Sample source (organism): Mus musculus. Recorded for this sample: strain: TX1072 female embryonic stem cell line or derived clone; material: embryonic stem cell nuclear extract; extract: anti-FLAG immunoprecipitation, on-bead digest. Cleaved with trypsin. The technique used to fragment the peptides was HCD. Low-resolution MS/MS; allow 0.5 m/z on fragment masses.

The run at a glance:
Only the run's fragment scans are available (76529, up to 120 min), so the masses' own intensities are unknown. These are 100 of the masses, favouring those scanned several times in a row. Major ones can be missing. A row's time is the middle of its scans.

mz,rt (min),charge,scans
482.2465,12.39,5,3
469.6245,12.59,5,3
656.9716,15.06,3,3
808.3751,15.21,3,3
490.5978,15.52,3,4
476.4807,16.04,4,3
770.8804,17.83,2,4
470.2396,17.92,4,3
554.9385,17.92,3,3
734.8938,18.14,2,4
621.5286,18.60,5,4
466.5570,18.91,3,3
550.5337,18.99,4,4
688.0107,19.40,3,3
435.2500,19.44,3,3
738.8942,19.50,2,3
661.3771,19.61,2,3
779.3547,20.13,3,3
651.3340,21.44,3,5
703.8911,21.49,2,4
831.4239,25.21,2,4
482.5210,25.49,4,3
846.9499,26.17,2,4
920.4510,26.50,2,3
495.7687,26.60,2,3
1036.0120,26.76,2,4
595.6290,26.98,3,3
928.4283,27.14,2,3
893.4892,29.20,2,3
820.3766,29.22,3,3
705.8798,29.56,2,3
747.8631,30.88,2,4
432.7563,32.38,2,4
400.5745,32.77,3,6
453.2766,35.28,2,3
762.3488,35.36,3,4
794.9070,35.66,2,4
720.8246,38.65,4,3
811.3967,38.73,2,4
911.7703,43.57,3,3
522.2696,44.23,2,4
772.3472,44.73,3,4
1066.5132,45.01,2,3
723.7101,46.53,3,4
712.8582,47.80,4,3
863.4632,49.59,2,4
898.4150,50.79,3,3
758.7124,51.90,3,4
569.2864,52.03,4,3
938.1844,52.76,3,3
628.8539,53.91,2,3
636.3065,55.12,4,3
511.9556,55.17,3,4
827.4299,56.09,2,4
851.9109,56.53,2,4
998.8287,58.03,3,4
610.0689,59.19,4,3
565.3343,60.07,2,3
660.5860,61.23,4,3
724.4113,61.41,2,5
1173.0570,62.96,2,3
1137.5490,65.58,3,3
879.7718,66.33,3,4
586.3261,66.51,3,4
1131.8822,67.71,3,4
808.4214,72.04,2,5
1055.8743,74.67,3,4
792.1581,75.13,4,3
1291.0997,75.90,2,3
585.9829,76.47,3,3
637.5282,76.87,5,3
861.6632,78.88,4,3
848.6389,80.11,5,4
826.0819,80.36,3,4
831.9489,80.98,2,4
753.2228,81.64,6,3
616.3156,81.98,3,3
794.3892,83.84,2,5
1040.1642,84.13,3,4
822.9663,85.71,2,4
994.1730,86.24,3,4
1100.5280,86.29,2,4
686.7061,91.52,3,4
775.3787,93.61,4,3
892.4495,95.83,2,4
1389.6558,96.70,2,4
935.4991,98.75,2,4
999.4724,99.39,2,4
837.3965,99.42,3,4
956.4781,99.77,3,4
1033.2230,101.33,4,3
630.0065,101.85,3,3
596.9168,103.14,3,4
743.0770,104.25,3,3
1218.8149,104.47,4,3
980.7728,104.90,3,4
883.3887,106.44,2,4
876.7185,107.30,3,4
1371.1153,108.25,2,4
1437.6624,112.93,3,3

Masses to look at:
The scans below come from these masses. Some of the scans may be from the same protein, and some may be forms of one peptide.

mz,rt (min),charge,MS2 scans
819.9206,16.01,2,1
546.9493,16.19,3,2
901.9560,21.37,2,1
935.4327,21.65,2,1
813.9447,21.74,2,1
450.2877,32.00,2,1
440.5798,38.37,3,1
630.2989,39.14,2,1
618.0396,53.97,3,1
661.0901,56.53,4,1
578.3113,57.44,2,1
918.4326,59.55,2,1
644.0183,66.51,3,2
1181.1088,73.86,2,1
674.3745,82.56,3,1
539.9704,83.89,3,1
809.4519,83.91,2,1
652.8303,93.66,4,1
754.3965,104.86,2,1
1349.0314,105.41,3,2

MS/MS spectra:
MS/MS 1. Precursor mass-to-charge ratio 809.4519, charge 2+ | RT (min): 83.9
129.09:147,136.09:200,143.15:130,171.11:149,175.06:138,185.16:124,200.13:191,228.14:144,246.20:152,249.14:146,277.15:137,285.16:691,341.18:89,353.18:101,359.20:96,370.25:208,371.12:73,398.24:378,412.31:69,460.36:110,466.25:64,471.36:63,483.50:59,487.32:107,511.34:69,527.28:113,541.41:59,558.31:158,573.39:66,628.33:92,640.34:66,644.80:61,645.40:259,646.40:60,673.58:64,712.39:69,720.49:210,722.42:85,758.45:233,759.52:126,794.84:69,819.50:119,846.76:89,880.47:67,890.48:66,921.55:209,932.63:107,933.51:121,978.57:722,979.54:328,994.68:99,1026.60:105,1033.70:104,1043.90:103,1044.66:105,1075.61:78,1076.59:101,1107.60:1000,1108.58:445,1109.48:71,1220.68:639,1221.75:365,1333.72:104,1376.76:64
Best match: AVNIIEGYLSAQLAR (near certain)
Source protein: Abnormal spindle-like microcephaly-associated protein homolog (Aspm, Q8CJ27)
Fragment annotation: immonium Y = 136.09; a2 = 143.15; b2 = 171.11; y1 = 175.06; y2-18 = 228.14; y2 = 246.20; b3 = 285.16; y3-18 = 341.18; y3 = 359.20; a4 = 370.25; b4 = 398.24; y4 = 487.32; b5 = 511.34; y5-17 = 541.41; y5 = 558.31; y6-17 = 628.33; b6 = 640.34; y6 = 645.40; y6 M+1 = 646.40; y7 = 758.45; y7 M+1 = 759.52; y8 = 921.55; y9 = 978.57; y9 M+1 = 979.54; y10 = 1107.60; y10 M+1 = 1108.58; y11 = 1220.68; y11 M+1 = 1221.75; y12 = 1333.72

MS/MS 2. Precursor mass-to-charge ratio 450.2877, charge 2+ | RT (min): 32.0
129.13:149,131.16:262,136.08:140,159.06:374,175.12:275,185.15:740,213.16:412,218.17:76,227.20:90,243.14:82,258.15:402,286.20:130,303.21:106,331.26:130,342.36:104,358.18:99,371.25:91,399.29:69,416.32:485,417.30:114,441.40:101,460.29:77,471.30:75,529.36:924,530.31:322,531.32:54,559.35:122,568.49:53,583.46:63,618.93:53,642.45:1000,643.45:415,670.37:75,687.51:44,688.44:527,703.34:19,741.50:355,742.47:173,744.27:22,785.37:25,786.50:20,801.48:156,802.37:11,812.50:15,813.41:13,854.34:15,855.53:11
Best match: SAVLIIQR (near certain)
Source protein: Abnormal spindle-like microcephaly-associated protein homolog (Aspm, Q8CJ27)
Fragment annotation: a2 = 131.16; b2 = 159.06; y1 = 175.12; b3 = 258.15; y2-17 = 286.20; y2 = 303.21; b4 = 371.25; y3-17 = 399.29; y3 = 416.32; y3 M+1 = 417.30; precursor-18^2 = 441.40; y4 = 529.36; y4 M+1 = 530.31; y5 = 642.45; y5 M+1 = 643.45; y6 = 741.50; y6 M+1 = 742.47; y7 = 812.50

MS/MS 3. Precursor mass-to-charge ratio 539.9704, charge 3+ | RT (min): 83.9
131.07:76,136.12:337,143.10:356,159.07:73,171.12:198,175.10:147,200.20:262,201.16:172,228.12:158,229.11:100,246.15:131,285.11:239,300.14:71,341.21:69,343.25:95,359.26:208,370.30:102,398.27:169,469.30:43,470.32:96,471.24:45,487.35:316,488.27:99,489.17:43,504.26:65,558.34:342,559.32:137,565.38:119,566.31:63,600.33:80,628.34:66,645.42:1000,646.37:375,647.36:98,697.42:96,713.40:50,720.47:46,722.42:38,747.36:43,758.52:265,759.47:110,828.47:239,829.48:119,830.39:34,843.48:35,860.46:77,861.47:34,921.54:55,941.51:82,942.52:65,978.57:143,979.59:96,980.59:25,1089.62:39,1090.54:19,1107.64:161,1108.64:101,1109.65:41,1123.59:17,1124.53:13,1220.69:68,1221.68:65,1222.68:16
Same neutral mass as scan 1, at another charge and at about the same time. The peaks in common include that scan's y4, y5, y6, y7, y8, y9, y10 and y11.
Best match: AVNIIEGYLSAQLAR (near certain)
Source protein: Abnormal spindle-like microcephaly-associated protein homolog (Aspm, Q8CJ27)
Fragment annotation: immonium Y = 136.12; a2 = 143.10; b2 = 171.12; y1 = 175.10; y2-18 = 228.12; y2 = 246.15; b3 = 285.11; y3-18 = 341.21; y3 = 359.26; a4 = 370.30; b4 = 398.27; y4-18 = 469.30; y4-17 = 470.32; y4 = 487.35; y4 M+1 = 488.27; y5 = 558.34; y5 M+1 = 559.32; y6-17 = 628.34; y6 = 645.42; y6 M+1 = 646.37; b7 = 697.42; b14-18^2 = 713.40; b14^2 = 722.42; y7 = 758.52; y7 M+1 = 759.47; b8-17 = 843.48; b8 = 860.46; b8 M+1 = 861.47; y8 = 921.54; y9 = 978.57; y9 M+1 = 979.59; y10-18 = 1089.62; y10-18 M+1 = 1090.54; y10 = 1107.64; y10 M+1 = 1108.64; y11 = 1220.69; y11 M+1 = 1221.68

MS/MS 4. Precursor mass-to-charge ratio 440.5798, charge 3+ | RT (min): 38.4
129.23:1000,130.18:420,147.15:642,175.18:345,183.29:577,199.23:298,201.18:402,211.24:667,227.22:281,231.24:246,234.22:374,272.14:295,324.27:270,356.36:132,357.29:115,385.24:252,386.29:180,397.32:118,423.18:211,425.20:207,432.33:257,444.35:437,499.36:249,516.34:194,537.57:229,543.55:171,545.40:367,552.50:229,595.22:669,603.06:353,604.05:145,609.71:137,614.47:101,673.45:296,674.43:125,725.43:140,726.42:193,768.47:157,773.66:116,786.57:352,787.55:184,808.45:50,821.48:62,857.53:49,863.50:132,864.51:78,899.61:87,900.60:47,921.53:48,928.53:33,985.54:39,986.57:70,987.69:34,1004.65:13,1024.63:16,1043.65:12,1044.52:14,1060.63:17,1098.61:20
Best match: MDSSILKTPLSK (near certain)
Source protein: Abnormal spindle-like microcephaly-associated protein homolog (Aspm, Q8CJ27)
Fragment annotation: y1-18 = 129.23; y1 = 147.15; b4^2 = 211.24; y2 = 234.22; b6^2 = 324.27; y11^3 = 397.32; y4 = 444.35; b5-18 = 516.34; y10^2 = 537.57; y5 = 545.40; y11^2 = 595.22; y6 = 673.45; y6 M+1 = 674.43; y7 = 786.57; y7 M+1 = 787.55; y8 = 899.61; y8 M+1 = 900.60; y9 = 986.57; y9 M+1 = 987.69

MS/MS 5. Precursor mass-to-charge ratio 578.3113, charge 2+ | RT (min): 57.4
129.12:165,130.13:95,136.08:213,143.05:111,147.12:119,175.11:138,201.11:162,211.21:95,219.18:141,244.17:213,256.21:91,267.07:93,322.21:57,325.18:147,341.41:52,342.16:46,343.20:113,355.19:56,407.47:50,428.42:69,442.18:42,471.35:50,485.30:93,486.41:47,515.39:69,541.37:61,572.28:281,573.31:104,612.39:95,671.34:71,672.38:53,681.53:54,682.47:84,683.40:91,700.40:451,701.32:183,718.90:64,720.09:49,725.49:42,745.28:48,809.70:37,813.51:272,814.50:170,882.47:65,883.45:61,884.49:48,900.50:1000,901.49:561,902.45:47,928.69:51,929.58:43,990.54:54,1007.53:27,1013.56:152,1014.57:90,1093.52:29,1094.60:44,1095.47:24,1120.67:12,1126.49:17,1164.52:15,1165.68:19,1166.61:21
Best match: AAISLQSYFR (near certain)
Source protein: Abnormal spindle-like microcephaly-associated protein homolog (Aspm, Q8CJ27)
Fragment annotation: immonium Y = 136.08; b2 = 143.05; y1 = 175.11; b3 = 256.21; y2 = 322.21; b4-18 = 325.18; b4 = 343.20; y6^2 = 407.47; y3 = 485.30; y4 = 572.28; y4 M+1 = 573.31; b7 = 671.34; y5-17 = 683.40; y5 = 700.40; y5 M+1 = 701.32; y6 = 813.51; y6 M+1 = 814.50; y7-18 = 882.47; y7 = 900.50; y7 M+1 = 901.49; y8 = 1013.56; y8 M+1 = 1014.57

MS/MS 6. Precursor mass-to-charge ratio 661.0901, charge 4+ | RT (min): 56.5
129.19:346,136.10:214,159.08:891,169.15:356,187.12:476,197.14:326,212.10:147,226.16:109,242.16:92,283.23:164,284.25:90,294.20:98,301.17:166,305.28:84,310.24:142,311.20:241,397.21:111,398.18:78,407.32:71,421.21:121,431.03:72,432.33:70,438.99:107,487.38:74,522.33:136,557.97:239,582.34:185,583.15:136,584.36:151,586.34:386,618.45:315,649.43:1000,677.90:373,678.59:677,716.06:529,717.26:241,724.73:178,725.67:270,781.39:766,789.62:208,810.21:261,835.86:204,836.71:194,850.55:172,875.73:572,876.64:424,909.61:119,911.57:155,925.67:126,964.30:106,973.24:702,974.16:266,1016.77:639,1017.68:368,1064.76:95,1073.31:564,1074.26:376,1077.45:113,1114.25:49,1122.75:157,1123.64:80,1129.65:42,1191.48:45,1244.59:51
Best match: SVNPVLSPTQFVKDSMGHVGQQTGK (near certain)
Source protein: Abnormal spindle-like microcephaly-associated protein homolog (Aspm, Q8CJ27)
Fragment annotation: y1-18 = 129.19; a2 = 159.08; b2-18 = 169.15; b2 = 187.12; b3-18 = 283.23; b3 = 301.17; y3 = 305.28; a6 = 582.34; y6 = 618.45; y18^3 = 649.43; y20^3 = 716.06; y22^3 = 781.39; y15^2 = 810.21; y9 = 911.57; y18^2 = 973.24; y19^2 = 1016.77; y20^2 = 1073.31; y21^2 = 1122.75; y11 = 1129.65; y12 = 1244.59

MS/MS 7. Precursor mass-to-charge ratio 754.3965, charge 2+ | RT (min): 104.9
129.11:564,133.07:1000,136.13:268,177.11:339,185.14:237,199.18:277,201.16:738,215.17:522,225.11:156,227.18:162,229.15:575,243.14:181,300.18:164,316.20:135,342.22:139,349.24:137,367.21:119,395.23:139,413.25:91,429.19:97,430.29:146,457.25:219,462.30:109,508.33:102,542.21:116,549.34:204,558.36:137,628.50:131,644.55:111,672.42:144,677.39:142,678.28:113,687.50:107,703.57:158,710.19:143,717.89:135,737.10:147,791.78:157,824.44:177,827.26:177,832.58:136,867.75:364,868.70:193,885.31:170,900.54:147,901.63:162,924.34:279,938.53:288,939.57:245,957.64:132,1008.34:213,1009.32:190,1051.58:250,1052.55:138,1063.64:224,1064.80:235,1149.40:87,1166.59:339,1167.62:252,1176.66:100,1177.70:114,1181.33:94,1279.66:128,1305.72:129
Best match: DLLDLNFQSLAMK (near certain)
Source protein: RelA-associated inhibitor (Ppp1r13l, Q5I1X5)
Fragment annotation: y1-18 = 129.11; a2 = 201.16; b2 = 229.15; b3 = 342.22; y3 = 349.24; a4 = 429.19; b4 = 457.25; y4 = 462.30; y5 = 549.34; y6 = 677.39; y7 = 824.44; y8 = 938.53; y9 = 1051.58; y9 M+1 = 1052.55; y10 = 1166.59; y10 M+1 = 1167.62; y11 = 1279.66

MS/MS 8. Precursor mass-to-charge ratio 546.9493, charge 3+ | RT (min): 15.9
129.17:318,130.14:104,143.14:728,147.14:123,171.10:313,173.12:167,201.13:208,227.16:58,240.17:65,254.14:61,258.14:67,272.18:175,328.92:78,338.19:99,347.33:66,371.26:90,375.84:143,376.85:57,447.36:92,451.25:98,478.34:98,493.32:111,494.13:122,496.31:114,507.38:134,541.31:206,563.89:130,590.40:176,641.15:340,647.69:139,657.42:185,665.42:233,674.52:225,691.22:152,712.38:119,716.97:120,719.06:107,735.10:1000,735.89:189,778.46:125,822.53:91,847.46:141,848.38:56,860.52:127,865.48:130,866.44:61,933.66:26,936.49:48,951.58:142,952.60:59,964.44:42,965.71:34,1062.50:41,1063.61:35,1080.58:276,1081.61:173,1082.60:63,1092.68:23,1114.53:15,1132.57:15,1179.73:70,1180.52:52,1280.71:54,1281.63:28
Best match: AVSTTVEEENKLYR (near certain)
Source protein: Abnormal spindle-like microcephaly-associated protein homolog (Aspm, Q8CJ27)
Fragment annotation: a2 = 143.14; b2 = 171.10; b3-18 = 240.17; b3 = 258.14; y2 = 338.19; y5^2 = 347.33; y3 = 451.25; y9^2 = 590.40; y10^2 = 641.15; y11^2 = 691.22; y12^2 = 735.10; y6 = 822.53; y7-18 = 933.66; y7 = 951.58; y7 M+1 = 952.60; y8-18 = 1062.50; y8-18 M+1 = 1063.61; y8 = 1080.58; y8 M+1 = 1081.61; y9 = 1179.73; y10 = 1280.71; y10 M+1 = 1281.63

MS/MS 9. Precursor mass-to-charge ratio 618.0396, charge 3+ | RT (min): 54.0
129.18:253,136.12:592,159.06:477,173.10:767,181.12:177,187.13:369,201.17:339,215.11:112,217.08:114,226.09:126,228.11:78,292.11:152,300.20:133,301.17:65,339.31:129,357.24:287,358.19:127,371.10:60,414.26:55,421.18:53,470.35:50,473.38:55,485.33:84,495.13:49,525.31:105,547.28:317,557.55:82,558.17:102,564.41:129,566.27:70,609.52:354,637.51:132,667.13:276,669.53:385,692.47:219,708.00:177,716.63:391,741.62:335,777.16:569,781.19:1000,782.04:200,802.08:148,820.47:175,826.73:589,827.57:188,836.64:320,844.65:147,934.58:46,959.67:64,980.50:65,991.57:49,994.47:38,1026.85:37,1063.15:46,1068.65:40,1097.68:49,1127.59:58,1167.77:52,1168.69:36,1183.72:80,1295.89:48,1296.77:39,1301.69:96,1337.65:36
Best match: SIVAVAQSHLTFIKPLK (near certain)
Source protein: Abnormal spindle-like microcephaly-associated protein homolog (Aspm, Q8CJ27)
Fragment annotation: y1-18 = 129.18; a2 = 173.10; b2 = 201.17; b3 = 300.20; y3-18 = 339.31; y3 = 357.24; b4 = 371.10; b5 = 470.35; y4 = 485.33; b7 = 669.53; y13^2 = 741.62; y14^2 = 777.16; y15^2 = 826.73; b16-18^2 = 844.65; y8 = 959.67; y10 = 1183.72

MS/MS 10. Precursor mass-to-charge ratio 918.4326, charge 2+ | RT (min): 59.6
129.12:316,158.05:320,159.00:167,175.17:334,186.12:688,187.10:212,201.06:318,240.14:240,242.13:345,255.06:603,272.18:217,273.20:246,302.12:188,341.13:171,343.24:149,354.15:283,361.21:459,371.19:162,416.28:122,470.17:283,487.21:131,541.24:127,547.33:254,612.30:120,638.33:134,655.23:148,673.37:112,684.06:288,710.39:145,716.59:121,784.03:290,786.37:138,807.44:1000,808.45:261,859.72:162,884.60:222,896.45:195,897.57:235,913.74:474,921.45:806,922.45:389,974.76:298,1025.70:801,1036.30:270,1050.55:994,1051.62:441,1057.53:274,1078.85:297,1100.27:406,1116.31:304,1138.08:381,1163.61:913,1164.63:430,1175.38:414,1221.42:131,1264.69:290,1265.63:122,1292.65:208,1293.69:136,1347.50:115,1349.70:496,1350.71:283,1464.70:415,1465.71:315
Best match: NASVDGEIENPYWSVR (near certain)
Source protein: Dixin (Dixdc1, Q80Y83)
Fragment annotation: a2 = 158.05; y1 = 175.17; b2 = 186.12; b3-18 = 255.06; b3 = 273.20; y3-18 = 343.24; b4-18 = 354.15; y3 = 361.21; b5-17 = 470.17; b5 = 487.21; y4 = 547.33; b7-18 = 655.23; b7 = 673.37; y5 = 710.39; b8 = 786.37; y6 = 807.44; y6 M+1 = 808.45; y7 = 921.45; y7 M+1 = 922.45; y8 = 1050.55; y8 M+1 = 1051.62; y9 = 1163.61; y9 M+1 = 1164.63; y10 = 1292.65; y10 M+1 = 1293.69; y11 = 1349.70; y11 M+1 = 1350.71; y12 = 1464.70; y12 M+1 = 1465.71

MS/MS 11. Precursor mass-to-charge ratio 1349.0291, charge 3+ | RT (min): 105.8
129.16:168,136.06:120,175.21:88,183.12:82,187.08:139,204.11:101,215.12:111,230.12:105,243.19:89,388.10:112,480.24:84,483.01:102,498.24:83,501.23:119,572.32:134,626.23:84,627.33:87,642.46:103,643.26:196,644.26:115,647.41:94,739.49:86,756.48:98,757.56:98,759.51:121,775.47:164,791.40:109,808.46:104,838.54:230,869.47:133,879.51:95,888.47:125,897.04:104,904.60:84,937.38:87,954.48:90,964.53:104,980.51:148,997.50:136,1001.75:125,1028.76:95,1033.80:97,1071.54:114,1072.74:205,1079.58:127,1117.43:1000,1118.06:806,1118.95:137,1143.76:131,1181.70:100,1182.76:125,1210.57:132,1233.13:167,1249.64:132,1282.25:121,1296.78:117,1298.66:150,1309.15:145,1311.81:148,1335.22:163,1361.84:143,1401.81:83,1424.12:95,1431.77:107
Best match: TGVACSVSQAQKDELILEGNDIELVSNSAALIQQATTVK via the M+1 peak (toss-up); else TGVACSVSQAQ(+0.98)KDELILEGNDIELVSNSAALIQQATTVK (long shot); else TGVACSVSQAQKDELILEGN(+0.98)DIELVSNSAALIQQATTVK (long shot); else TGVACSVSQ(+0.98)AQKDELILEGNDIELVSNSAALIQQATTVK (long shot)
Source protein: Large ribosomal subunit protein uL6 (Rpl9, P51410)
Fragment annotation (first sequence): y1-18 = 129.16; y6 = 647.41; b15^2 = 759.51; y7 = 775.47; y8 = 888.47; b10 = 904.60; y9 = 1001.75; y10 = 1072.74; y11 = 1143.76; y25-18^2 = 1311.81; y14 = 1431.77

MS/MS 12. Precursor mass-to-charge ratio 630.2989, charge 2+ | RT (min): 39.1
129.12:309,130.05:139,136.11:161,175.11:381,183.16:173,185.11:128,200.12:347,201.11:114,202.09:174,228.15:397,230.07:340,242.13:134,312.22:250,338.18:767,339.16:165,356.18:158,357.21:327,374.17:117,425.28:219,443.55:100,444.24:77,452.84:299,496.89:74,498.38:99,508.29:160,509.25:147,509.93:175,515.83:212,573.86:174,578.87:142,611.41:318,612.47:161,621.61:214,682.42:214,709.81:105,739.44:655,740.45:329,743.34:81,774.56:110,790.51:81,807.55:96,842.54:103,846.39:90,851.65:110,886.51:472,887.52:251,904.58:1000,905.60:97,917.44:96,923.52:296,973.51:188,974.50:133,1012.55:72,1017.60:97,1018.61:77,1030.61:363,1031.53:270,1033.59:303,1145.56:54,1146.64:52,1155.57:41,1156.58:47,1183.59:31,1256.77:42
Best match: NDGSFGAWLHR (near certain)
Source protein: Complement C4-B (C4b, P01029)
Fragment annotation: y1 = 175.11; a2 = 202.09; b2 = 230.07; y2 = 312.22; b4-18 = 356.18; b4-17 = 357.21; b4 = 374.17; y3 = 425.28; y7^2 = 444.24; y9^2 = 515.83; y4 = 611.41; y4 M+1 = 612.47; precursor-18^2 = 621.61; y5 = 682.42; y6 = 739.44; y6 M+1 = 740.45; y7 = 886.51; y7 M+1 = 887.52; y8 = 973.51; y8 M+1 = 974.50; y9-18 = 1012.55; y9 = 1030.61; y9 M+1 = 1031.53; y10 = 1145.56

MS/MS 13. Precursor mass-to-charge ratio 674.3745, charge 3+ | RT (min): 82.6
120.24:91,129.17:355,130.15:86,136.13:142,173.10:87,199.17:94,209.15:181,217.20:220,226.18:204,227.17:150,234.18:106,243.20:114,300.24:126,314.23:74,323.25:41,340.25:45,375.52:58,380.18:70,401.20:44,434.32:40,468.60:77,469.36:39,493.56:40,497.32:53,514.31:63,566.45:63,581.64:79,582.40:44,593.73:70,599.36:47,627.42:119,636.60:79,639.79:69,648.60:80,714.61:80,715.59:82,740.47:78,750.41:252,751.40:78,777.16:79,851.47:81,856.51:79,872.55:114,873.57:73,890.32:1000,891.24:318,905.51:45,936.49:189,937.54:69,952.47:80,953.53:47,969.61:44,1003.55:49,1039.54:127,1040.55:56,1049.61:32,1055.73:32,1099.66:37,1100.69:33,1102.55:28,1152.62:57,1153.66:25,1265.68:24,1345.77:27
Best match: NKPEIFEVIRDVFTVSK (near certain)
Source protein: Protein unc-13 homolog B (Unc13b, Q9Z1N9)
Fragment annotation: immonium F = 120.24; y1-18 = 129.17; y2-17 = 217.20; b2-17 or b4-18^2 = 226.18; y2 = 234.18; b2 = 243.20; b3-17 = 323.25; b3 = 340.25; y4 = 434.32; y13^2 = 777.16; y15^2 = 890.32

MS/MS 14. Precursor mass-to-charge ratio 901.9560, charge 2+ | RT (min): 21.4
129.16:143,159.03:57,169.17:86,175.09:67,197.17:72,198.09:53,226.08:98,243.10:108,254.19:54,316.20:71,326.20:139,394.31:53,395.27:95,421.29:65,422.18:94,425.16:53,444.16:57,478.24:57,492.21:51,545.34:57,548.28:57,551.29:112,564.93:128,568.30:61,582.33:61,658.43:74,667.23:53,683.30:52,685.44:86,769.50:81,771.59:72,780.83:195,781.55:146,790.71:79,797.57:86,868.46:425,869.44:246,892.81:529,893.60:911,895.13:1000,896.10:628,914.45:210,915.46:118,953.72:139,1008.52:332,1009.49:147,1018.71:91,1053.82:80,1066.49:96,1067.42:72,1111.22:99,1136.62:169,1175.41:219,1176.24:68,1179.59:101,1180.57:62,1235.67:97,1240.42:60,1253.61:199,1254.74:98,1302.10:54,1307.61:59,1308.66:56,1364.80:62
Best match: QNPVEVKPHTYDFTK (near certain)
Source protein: Abnormal spindle-like microcephaly-associated protein homolog (Aspm, Q8CJ27)
Fragment annotation: y1-18 = 129.16; b2-17 = 226.08; b2 = 243.10; y3 = 395.27; b4-18 = 421.29; b4-17 = 422.18; y4-18 = 492.21; b5-17 = 551.29; b5 = 568.30; b6 = 667.23; y13^2 = 780.83; precursor-18^2 = 892.81; y8 = 1008.52; y8 M+1 = 1009.49; y9 = 1136.62; y10 = 1235.67; y11 = 1364.80

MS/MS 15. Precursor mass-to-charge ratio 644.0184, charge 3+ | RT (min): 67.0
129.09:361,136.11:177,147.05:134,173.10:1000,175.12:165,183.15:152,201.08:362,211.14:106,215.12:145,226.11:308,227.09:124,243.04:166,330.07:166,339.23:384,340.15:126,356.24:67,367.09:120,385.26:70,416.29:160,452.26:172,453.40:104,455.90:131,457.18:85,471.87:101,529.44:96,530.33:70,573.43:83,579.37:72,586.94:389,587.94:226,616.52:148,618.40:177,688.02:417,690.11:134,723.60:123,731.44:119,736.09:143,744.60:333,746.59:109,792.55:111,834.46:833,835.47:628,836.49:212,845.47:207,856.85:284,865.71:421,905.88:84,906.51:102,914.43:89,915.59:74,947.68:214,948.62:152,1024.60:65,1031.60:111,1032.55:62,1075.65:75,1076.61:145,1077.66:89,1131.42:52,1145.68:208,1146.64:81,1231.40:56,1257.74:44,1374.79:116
Best match: TVELLTQNWNLSDKLR (near certain)
Source protein: Abnormal spindle-like microcephaly-associated protein homolog (Aspm, Q8CJ27)
Fragment annotation: a2 = 173.10; y1 = 175.12; b2-18 = 183.15; b2 = 201.08; b3 = 330.07; y3 = 416.29; y9^2 = 573.43; y5 = 618.40; y11^2 = 688.02; y6 = 731.44; y12^2 = 744.60; y7 = 845.47; y14^2 = 865.71; y8 = 1031.60; y8 M+1 = 1032.55; y9 = 1145.68; y9 M+1 = 1146.64; y11 = 1374.79

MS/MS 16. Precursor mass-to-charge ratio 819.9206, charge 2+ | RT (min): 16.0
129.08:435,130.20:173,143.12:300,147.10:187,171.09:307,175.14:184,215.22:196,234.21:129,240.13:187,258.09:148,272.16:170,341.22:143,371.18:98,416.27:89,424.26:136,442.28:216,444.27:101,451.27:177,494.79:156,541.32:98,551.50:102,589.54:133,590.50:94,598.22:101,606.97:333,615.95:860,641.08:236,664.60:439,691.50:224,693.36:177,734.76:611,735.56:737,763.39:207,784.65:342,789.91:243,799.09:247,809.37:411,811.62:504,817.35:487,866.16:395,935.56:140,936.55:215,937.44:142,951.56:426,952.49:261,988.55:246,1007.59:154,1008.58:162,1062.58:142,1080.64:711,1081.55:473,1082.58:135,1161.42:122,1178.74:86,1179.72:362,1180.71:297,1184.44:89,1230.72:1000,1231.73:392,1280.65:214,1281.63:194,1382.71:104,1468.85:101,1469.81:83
The same neutral mass as scan 8, at another charge and at about the same time. Recurring here: that scan's y3, y7, y8, y9, y10, y10^2, y11^2 and y12^2.
Best match: AVSTTVEEENKLYR (near certain)
Source protein: Abnormal spindle-like microcephaly-associated protein homolog (Aspm, Q8CJ27)
Fragment annotation: a2 = 143.12; b2 = 171.09; y1 = 175.14; b3-18 = 240.13; b3 = 258.09; b4-18 = 341.22; b5-18 = 442.28; y3 = 451.27; b6-18 = 541.32; y10^2 = 641.08; y11^2 = 691.50; y5 = 693.36; y12^2 = 734.76; y13^2 = 784.65; b8 = 817.35; y7 = 951.56; y7 M+1 = 952.49; y8-18 = 1062.58; y8 = 1080.64; y8 M+1 = 1081.55; y9 = 1179.72; y9 M+1 = 1180.71; y10 = 1280.65; y10 M+1 = 1281.63; y12 = 1468.85; y12 M+1 = 1469.81

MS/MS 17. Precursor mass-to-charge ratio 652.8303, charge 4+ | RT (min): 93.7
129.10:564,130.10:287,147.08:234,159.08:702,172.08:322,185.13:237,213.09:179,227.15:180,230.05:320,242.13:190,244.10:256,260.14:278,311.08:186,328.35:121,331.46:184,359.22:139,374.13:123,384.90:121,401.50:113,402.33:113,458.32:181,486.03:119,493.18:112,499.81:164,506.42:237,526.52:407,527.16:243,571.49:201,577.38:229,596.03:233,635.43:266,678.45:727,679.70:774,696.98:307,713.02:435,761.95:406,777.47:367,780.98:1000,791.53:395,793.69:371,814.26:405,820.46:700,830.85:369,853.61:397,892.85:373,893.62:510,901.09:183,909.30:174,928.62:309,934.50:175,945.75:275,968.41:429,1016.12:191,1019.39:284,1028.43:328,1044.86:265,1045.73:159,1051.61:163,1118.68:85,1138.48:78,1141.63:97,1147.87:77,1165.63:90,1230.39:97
Best match: NDGSFGAWLHRDSSTWLTAFVLK (near certain)
Source protein: Complement C4-B (C4b, P01029)
Fragment annotation: y1-18 = 129.10; y1 = 147.08; immonium W = 159.08; b2-17 = 213.09; b2 = 230.05; y2-18 = 242.13; y2 = 260.14; y3 = 359.22; b4 = 374.13; a5 = 493.18; y4 = 506.42; y5 = 577.38; y6 = 678.45; y18^3 = 696.98; y7 = 791.53; y14^2 = 830.85; b16^2 = 909.30; y17^2 = 1016.12; y18^2 = 1044.86; y10-18 = 1147.87; y10 = 1165.63

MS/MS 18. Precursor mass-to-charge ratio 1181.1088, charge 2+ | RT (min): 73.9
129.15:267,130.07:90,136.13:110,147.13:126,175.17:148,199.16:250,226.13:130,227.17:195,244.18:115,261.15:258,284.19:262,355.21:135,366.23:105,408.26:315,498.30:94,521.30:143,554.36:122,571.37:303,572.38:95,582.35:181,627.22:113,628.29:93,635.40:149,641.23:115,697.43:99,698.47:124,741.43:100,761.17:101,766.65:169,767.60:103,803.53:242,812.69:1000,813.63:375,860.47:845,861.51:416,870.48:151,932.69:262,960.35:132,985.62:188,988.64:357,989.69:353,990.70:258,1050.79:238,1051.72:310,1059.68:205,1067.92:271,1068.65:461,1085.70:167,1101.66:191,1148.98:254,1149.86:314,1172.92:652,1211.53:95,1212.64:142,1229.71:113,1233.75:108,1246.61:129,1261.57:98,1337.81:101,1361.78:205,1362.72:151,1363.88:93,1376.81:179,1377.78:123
Best match: IIGVDENEDFQLKGPANIFNK (very likely)
Source protein: LINE-1 retrotransposable element ORF1 protein (O08905)
Fragment annotation: y1-18 = 129.15; y1 = 147.13; a2 = 199.16; b2 = 227.17; y2-17 = 244.18; y2 = 261.15; b3 = 284.19; a4 = 355.21; y3 = 408.26; b5 = 498.30; y4 = 521.30; b6 = 627.22; y5 = 635.40; b7 = 741.43; y7 = 803.53; y8 = 860.47; y8 M+1 = 861.51; b8 = 870.48; y16^2 = 932.69; y9 = 988.64; y10 = 1101.66; precursor-17^2 = 1172.92; y11-17 = 1212.64; y11 = 1229.71; y12 = 1376.81; y12 M+1 = 1377.78

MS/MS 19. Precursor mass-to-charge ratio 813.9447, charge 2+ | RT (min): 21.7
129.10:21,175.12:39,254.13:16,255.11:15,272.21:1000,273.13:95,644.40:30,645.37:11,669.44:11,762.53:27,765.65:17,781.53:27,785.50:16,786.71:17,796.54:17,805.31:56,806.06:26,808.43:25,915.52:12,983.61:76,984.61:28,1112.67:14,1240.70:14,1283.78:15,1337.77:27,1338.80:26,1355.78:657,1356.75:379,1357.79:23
Best match: AARELLTLDEKDPR (very likely)
Source protein: Small ribosomal subunit protein uS4 (Rps9, Q6ZWN5)
Fragment annotation: y1 = 175.12; y2 = 272.21; y5 = 644.40; y5 M+1 = 645.37; b9 = 983.61; b9 M+1 = 984.61; b10 = 1112.67; b11 = 1240.70; b12-18 = 1337.77; b12 = 1355.78; b12 M+1 = 1356.75

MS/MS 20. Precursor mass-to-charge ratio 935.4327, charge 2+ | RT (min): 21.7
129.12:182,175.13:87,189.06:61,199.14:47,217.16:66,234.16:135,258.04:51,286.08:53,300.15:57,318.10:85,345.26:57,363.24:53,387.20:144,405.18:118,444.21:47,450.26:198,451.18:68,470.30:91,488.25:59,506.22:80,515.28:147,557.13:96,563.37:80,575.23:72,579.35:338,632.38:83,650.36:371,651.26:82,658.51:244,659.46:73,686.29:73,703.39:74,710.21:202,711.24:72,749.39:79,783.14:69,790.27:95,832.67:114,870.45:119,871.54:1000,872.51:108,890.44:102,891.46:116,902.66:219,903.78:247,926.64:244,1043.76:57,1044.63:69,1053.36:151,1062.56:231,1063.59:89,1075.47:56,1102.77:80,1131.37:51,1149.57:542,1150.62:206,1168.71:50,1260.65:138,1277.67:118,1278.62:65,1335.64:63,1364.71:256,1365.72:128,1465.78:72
Best match: TSSETSQSEPSVSLSESK (near certain)
Source protein: Centrosomal protein 43 (Cep43, Q66JX5)
Fragment annotation: y1-18 = 129.12; b2 = 189.06; y2-17 = 217.16; y2 = 234.16; b3-18 = 258.04; y3-18 = 345.26; y3 = 363.24; b4-18 = 387.20; b4 = 405.18; y4 = 450.26; y4 M+1 = 451.18; b5-18 = 488.25; b5 = 506.22; y5 = 563.37; b6-18 = 575.23; y6-18 = 632.38; y6 = 650.36; y6 M+1 = 651.26; b7-18 = 703.39; y7 = 749.39; b8-18 = 790.27; precursor-18^2 = 926.64; y10-18 = 1044.63; y10 = 1062.56; y10 M+1 = 1063.59; y11 = 1149.57; y11 M+1 = 1150.62; y12-17 = 1260.65; y12 = 1277.67; y12 M+1 = 1278.62; y13 = 1364.71; y13 M+1 = 1365.72; y14 = 1465.78

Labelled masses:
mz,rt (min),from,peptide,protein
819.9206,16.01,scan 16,AVSTTVEEENKLYR,Aspm
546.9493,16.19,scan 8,AVSTTVEEENKLYR,Aspm
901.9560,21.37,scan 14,QNPVEVKPHTYDFTK,Aspm
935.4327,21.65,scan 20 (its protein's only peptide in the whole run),TSSETSQSEPSVSLSESK,Cep43 (rests on one peptide)
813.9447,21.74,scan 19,AARELLTLDEKDPR,Rps9
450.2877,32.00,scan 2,SAVLIIQR,Aspm
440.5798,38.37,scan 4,MDSSILKTPLSK,Aspm
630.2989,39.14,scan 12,NDGSFGAWLHR,C4b
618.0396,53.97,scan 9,SIVAVAQSHLTFIKPLK,Aspm
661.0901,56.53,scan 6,SVNPVLSPTQFVKDSMGHVGQQTGK,Aspm
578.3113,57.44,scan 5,AAISLQSYFR,Aspm
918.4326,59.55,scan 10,NASVDGEIENPYWSVR,Dixdc1
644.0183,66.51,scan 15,TVELLTQNWNLSDKLR,Aspm
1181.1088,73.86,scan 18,IIGVDENEDFQLKGPANIFNK,LINE-1 retrotransposable element ORF1 protein (O08905)
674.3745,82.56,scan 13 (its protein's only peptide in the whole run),NKPEIFEVIRDVFTVSK,Unc13b (rests on one peptide)
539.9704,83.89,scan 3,AVNIIEGYLSAQLAR,Aspm
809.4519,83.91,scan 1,AVNIIEGYLSAQLAR,Aspm
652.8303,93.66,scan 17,NDGSFGAWLHRDSSTWLTAFVLK,C4b
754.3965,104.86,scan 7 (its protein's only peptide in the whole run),DLLDLNFQSLAMK,Ppp1r13l (rests on one peptide)
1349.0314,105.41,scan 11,TGVACSVSQAQKDELILEGNDIELVSNSAALIQQATTVK via the M+1 peak (modification uncertain),Rpl9

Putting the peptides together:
- Scans 1, 2, 3, 4, 5, 6, 8, 9, 14, 15 and 16: 9 peptides of Abnormal spindle-like microcephaly-associated protein homolog (Aspm, Q8CJ27). These scans cover residues 367-391, 424-438, 608-619, 626-642, 949-964, 1722-1731, 2628-2642, 2699-2706 and 2883-2896 of its 3122 residues.
- Scans 12 and 17: 2 peptides of Complement C4-B (C4b, P01029). These scans cover residues 1058-1080 of its 1738 residues.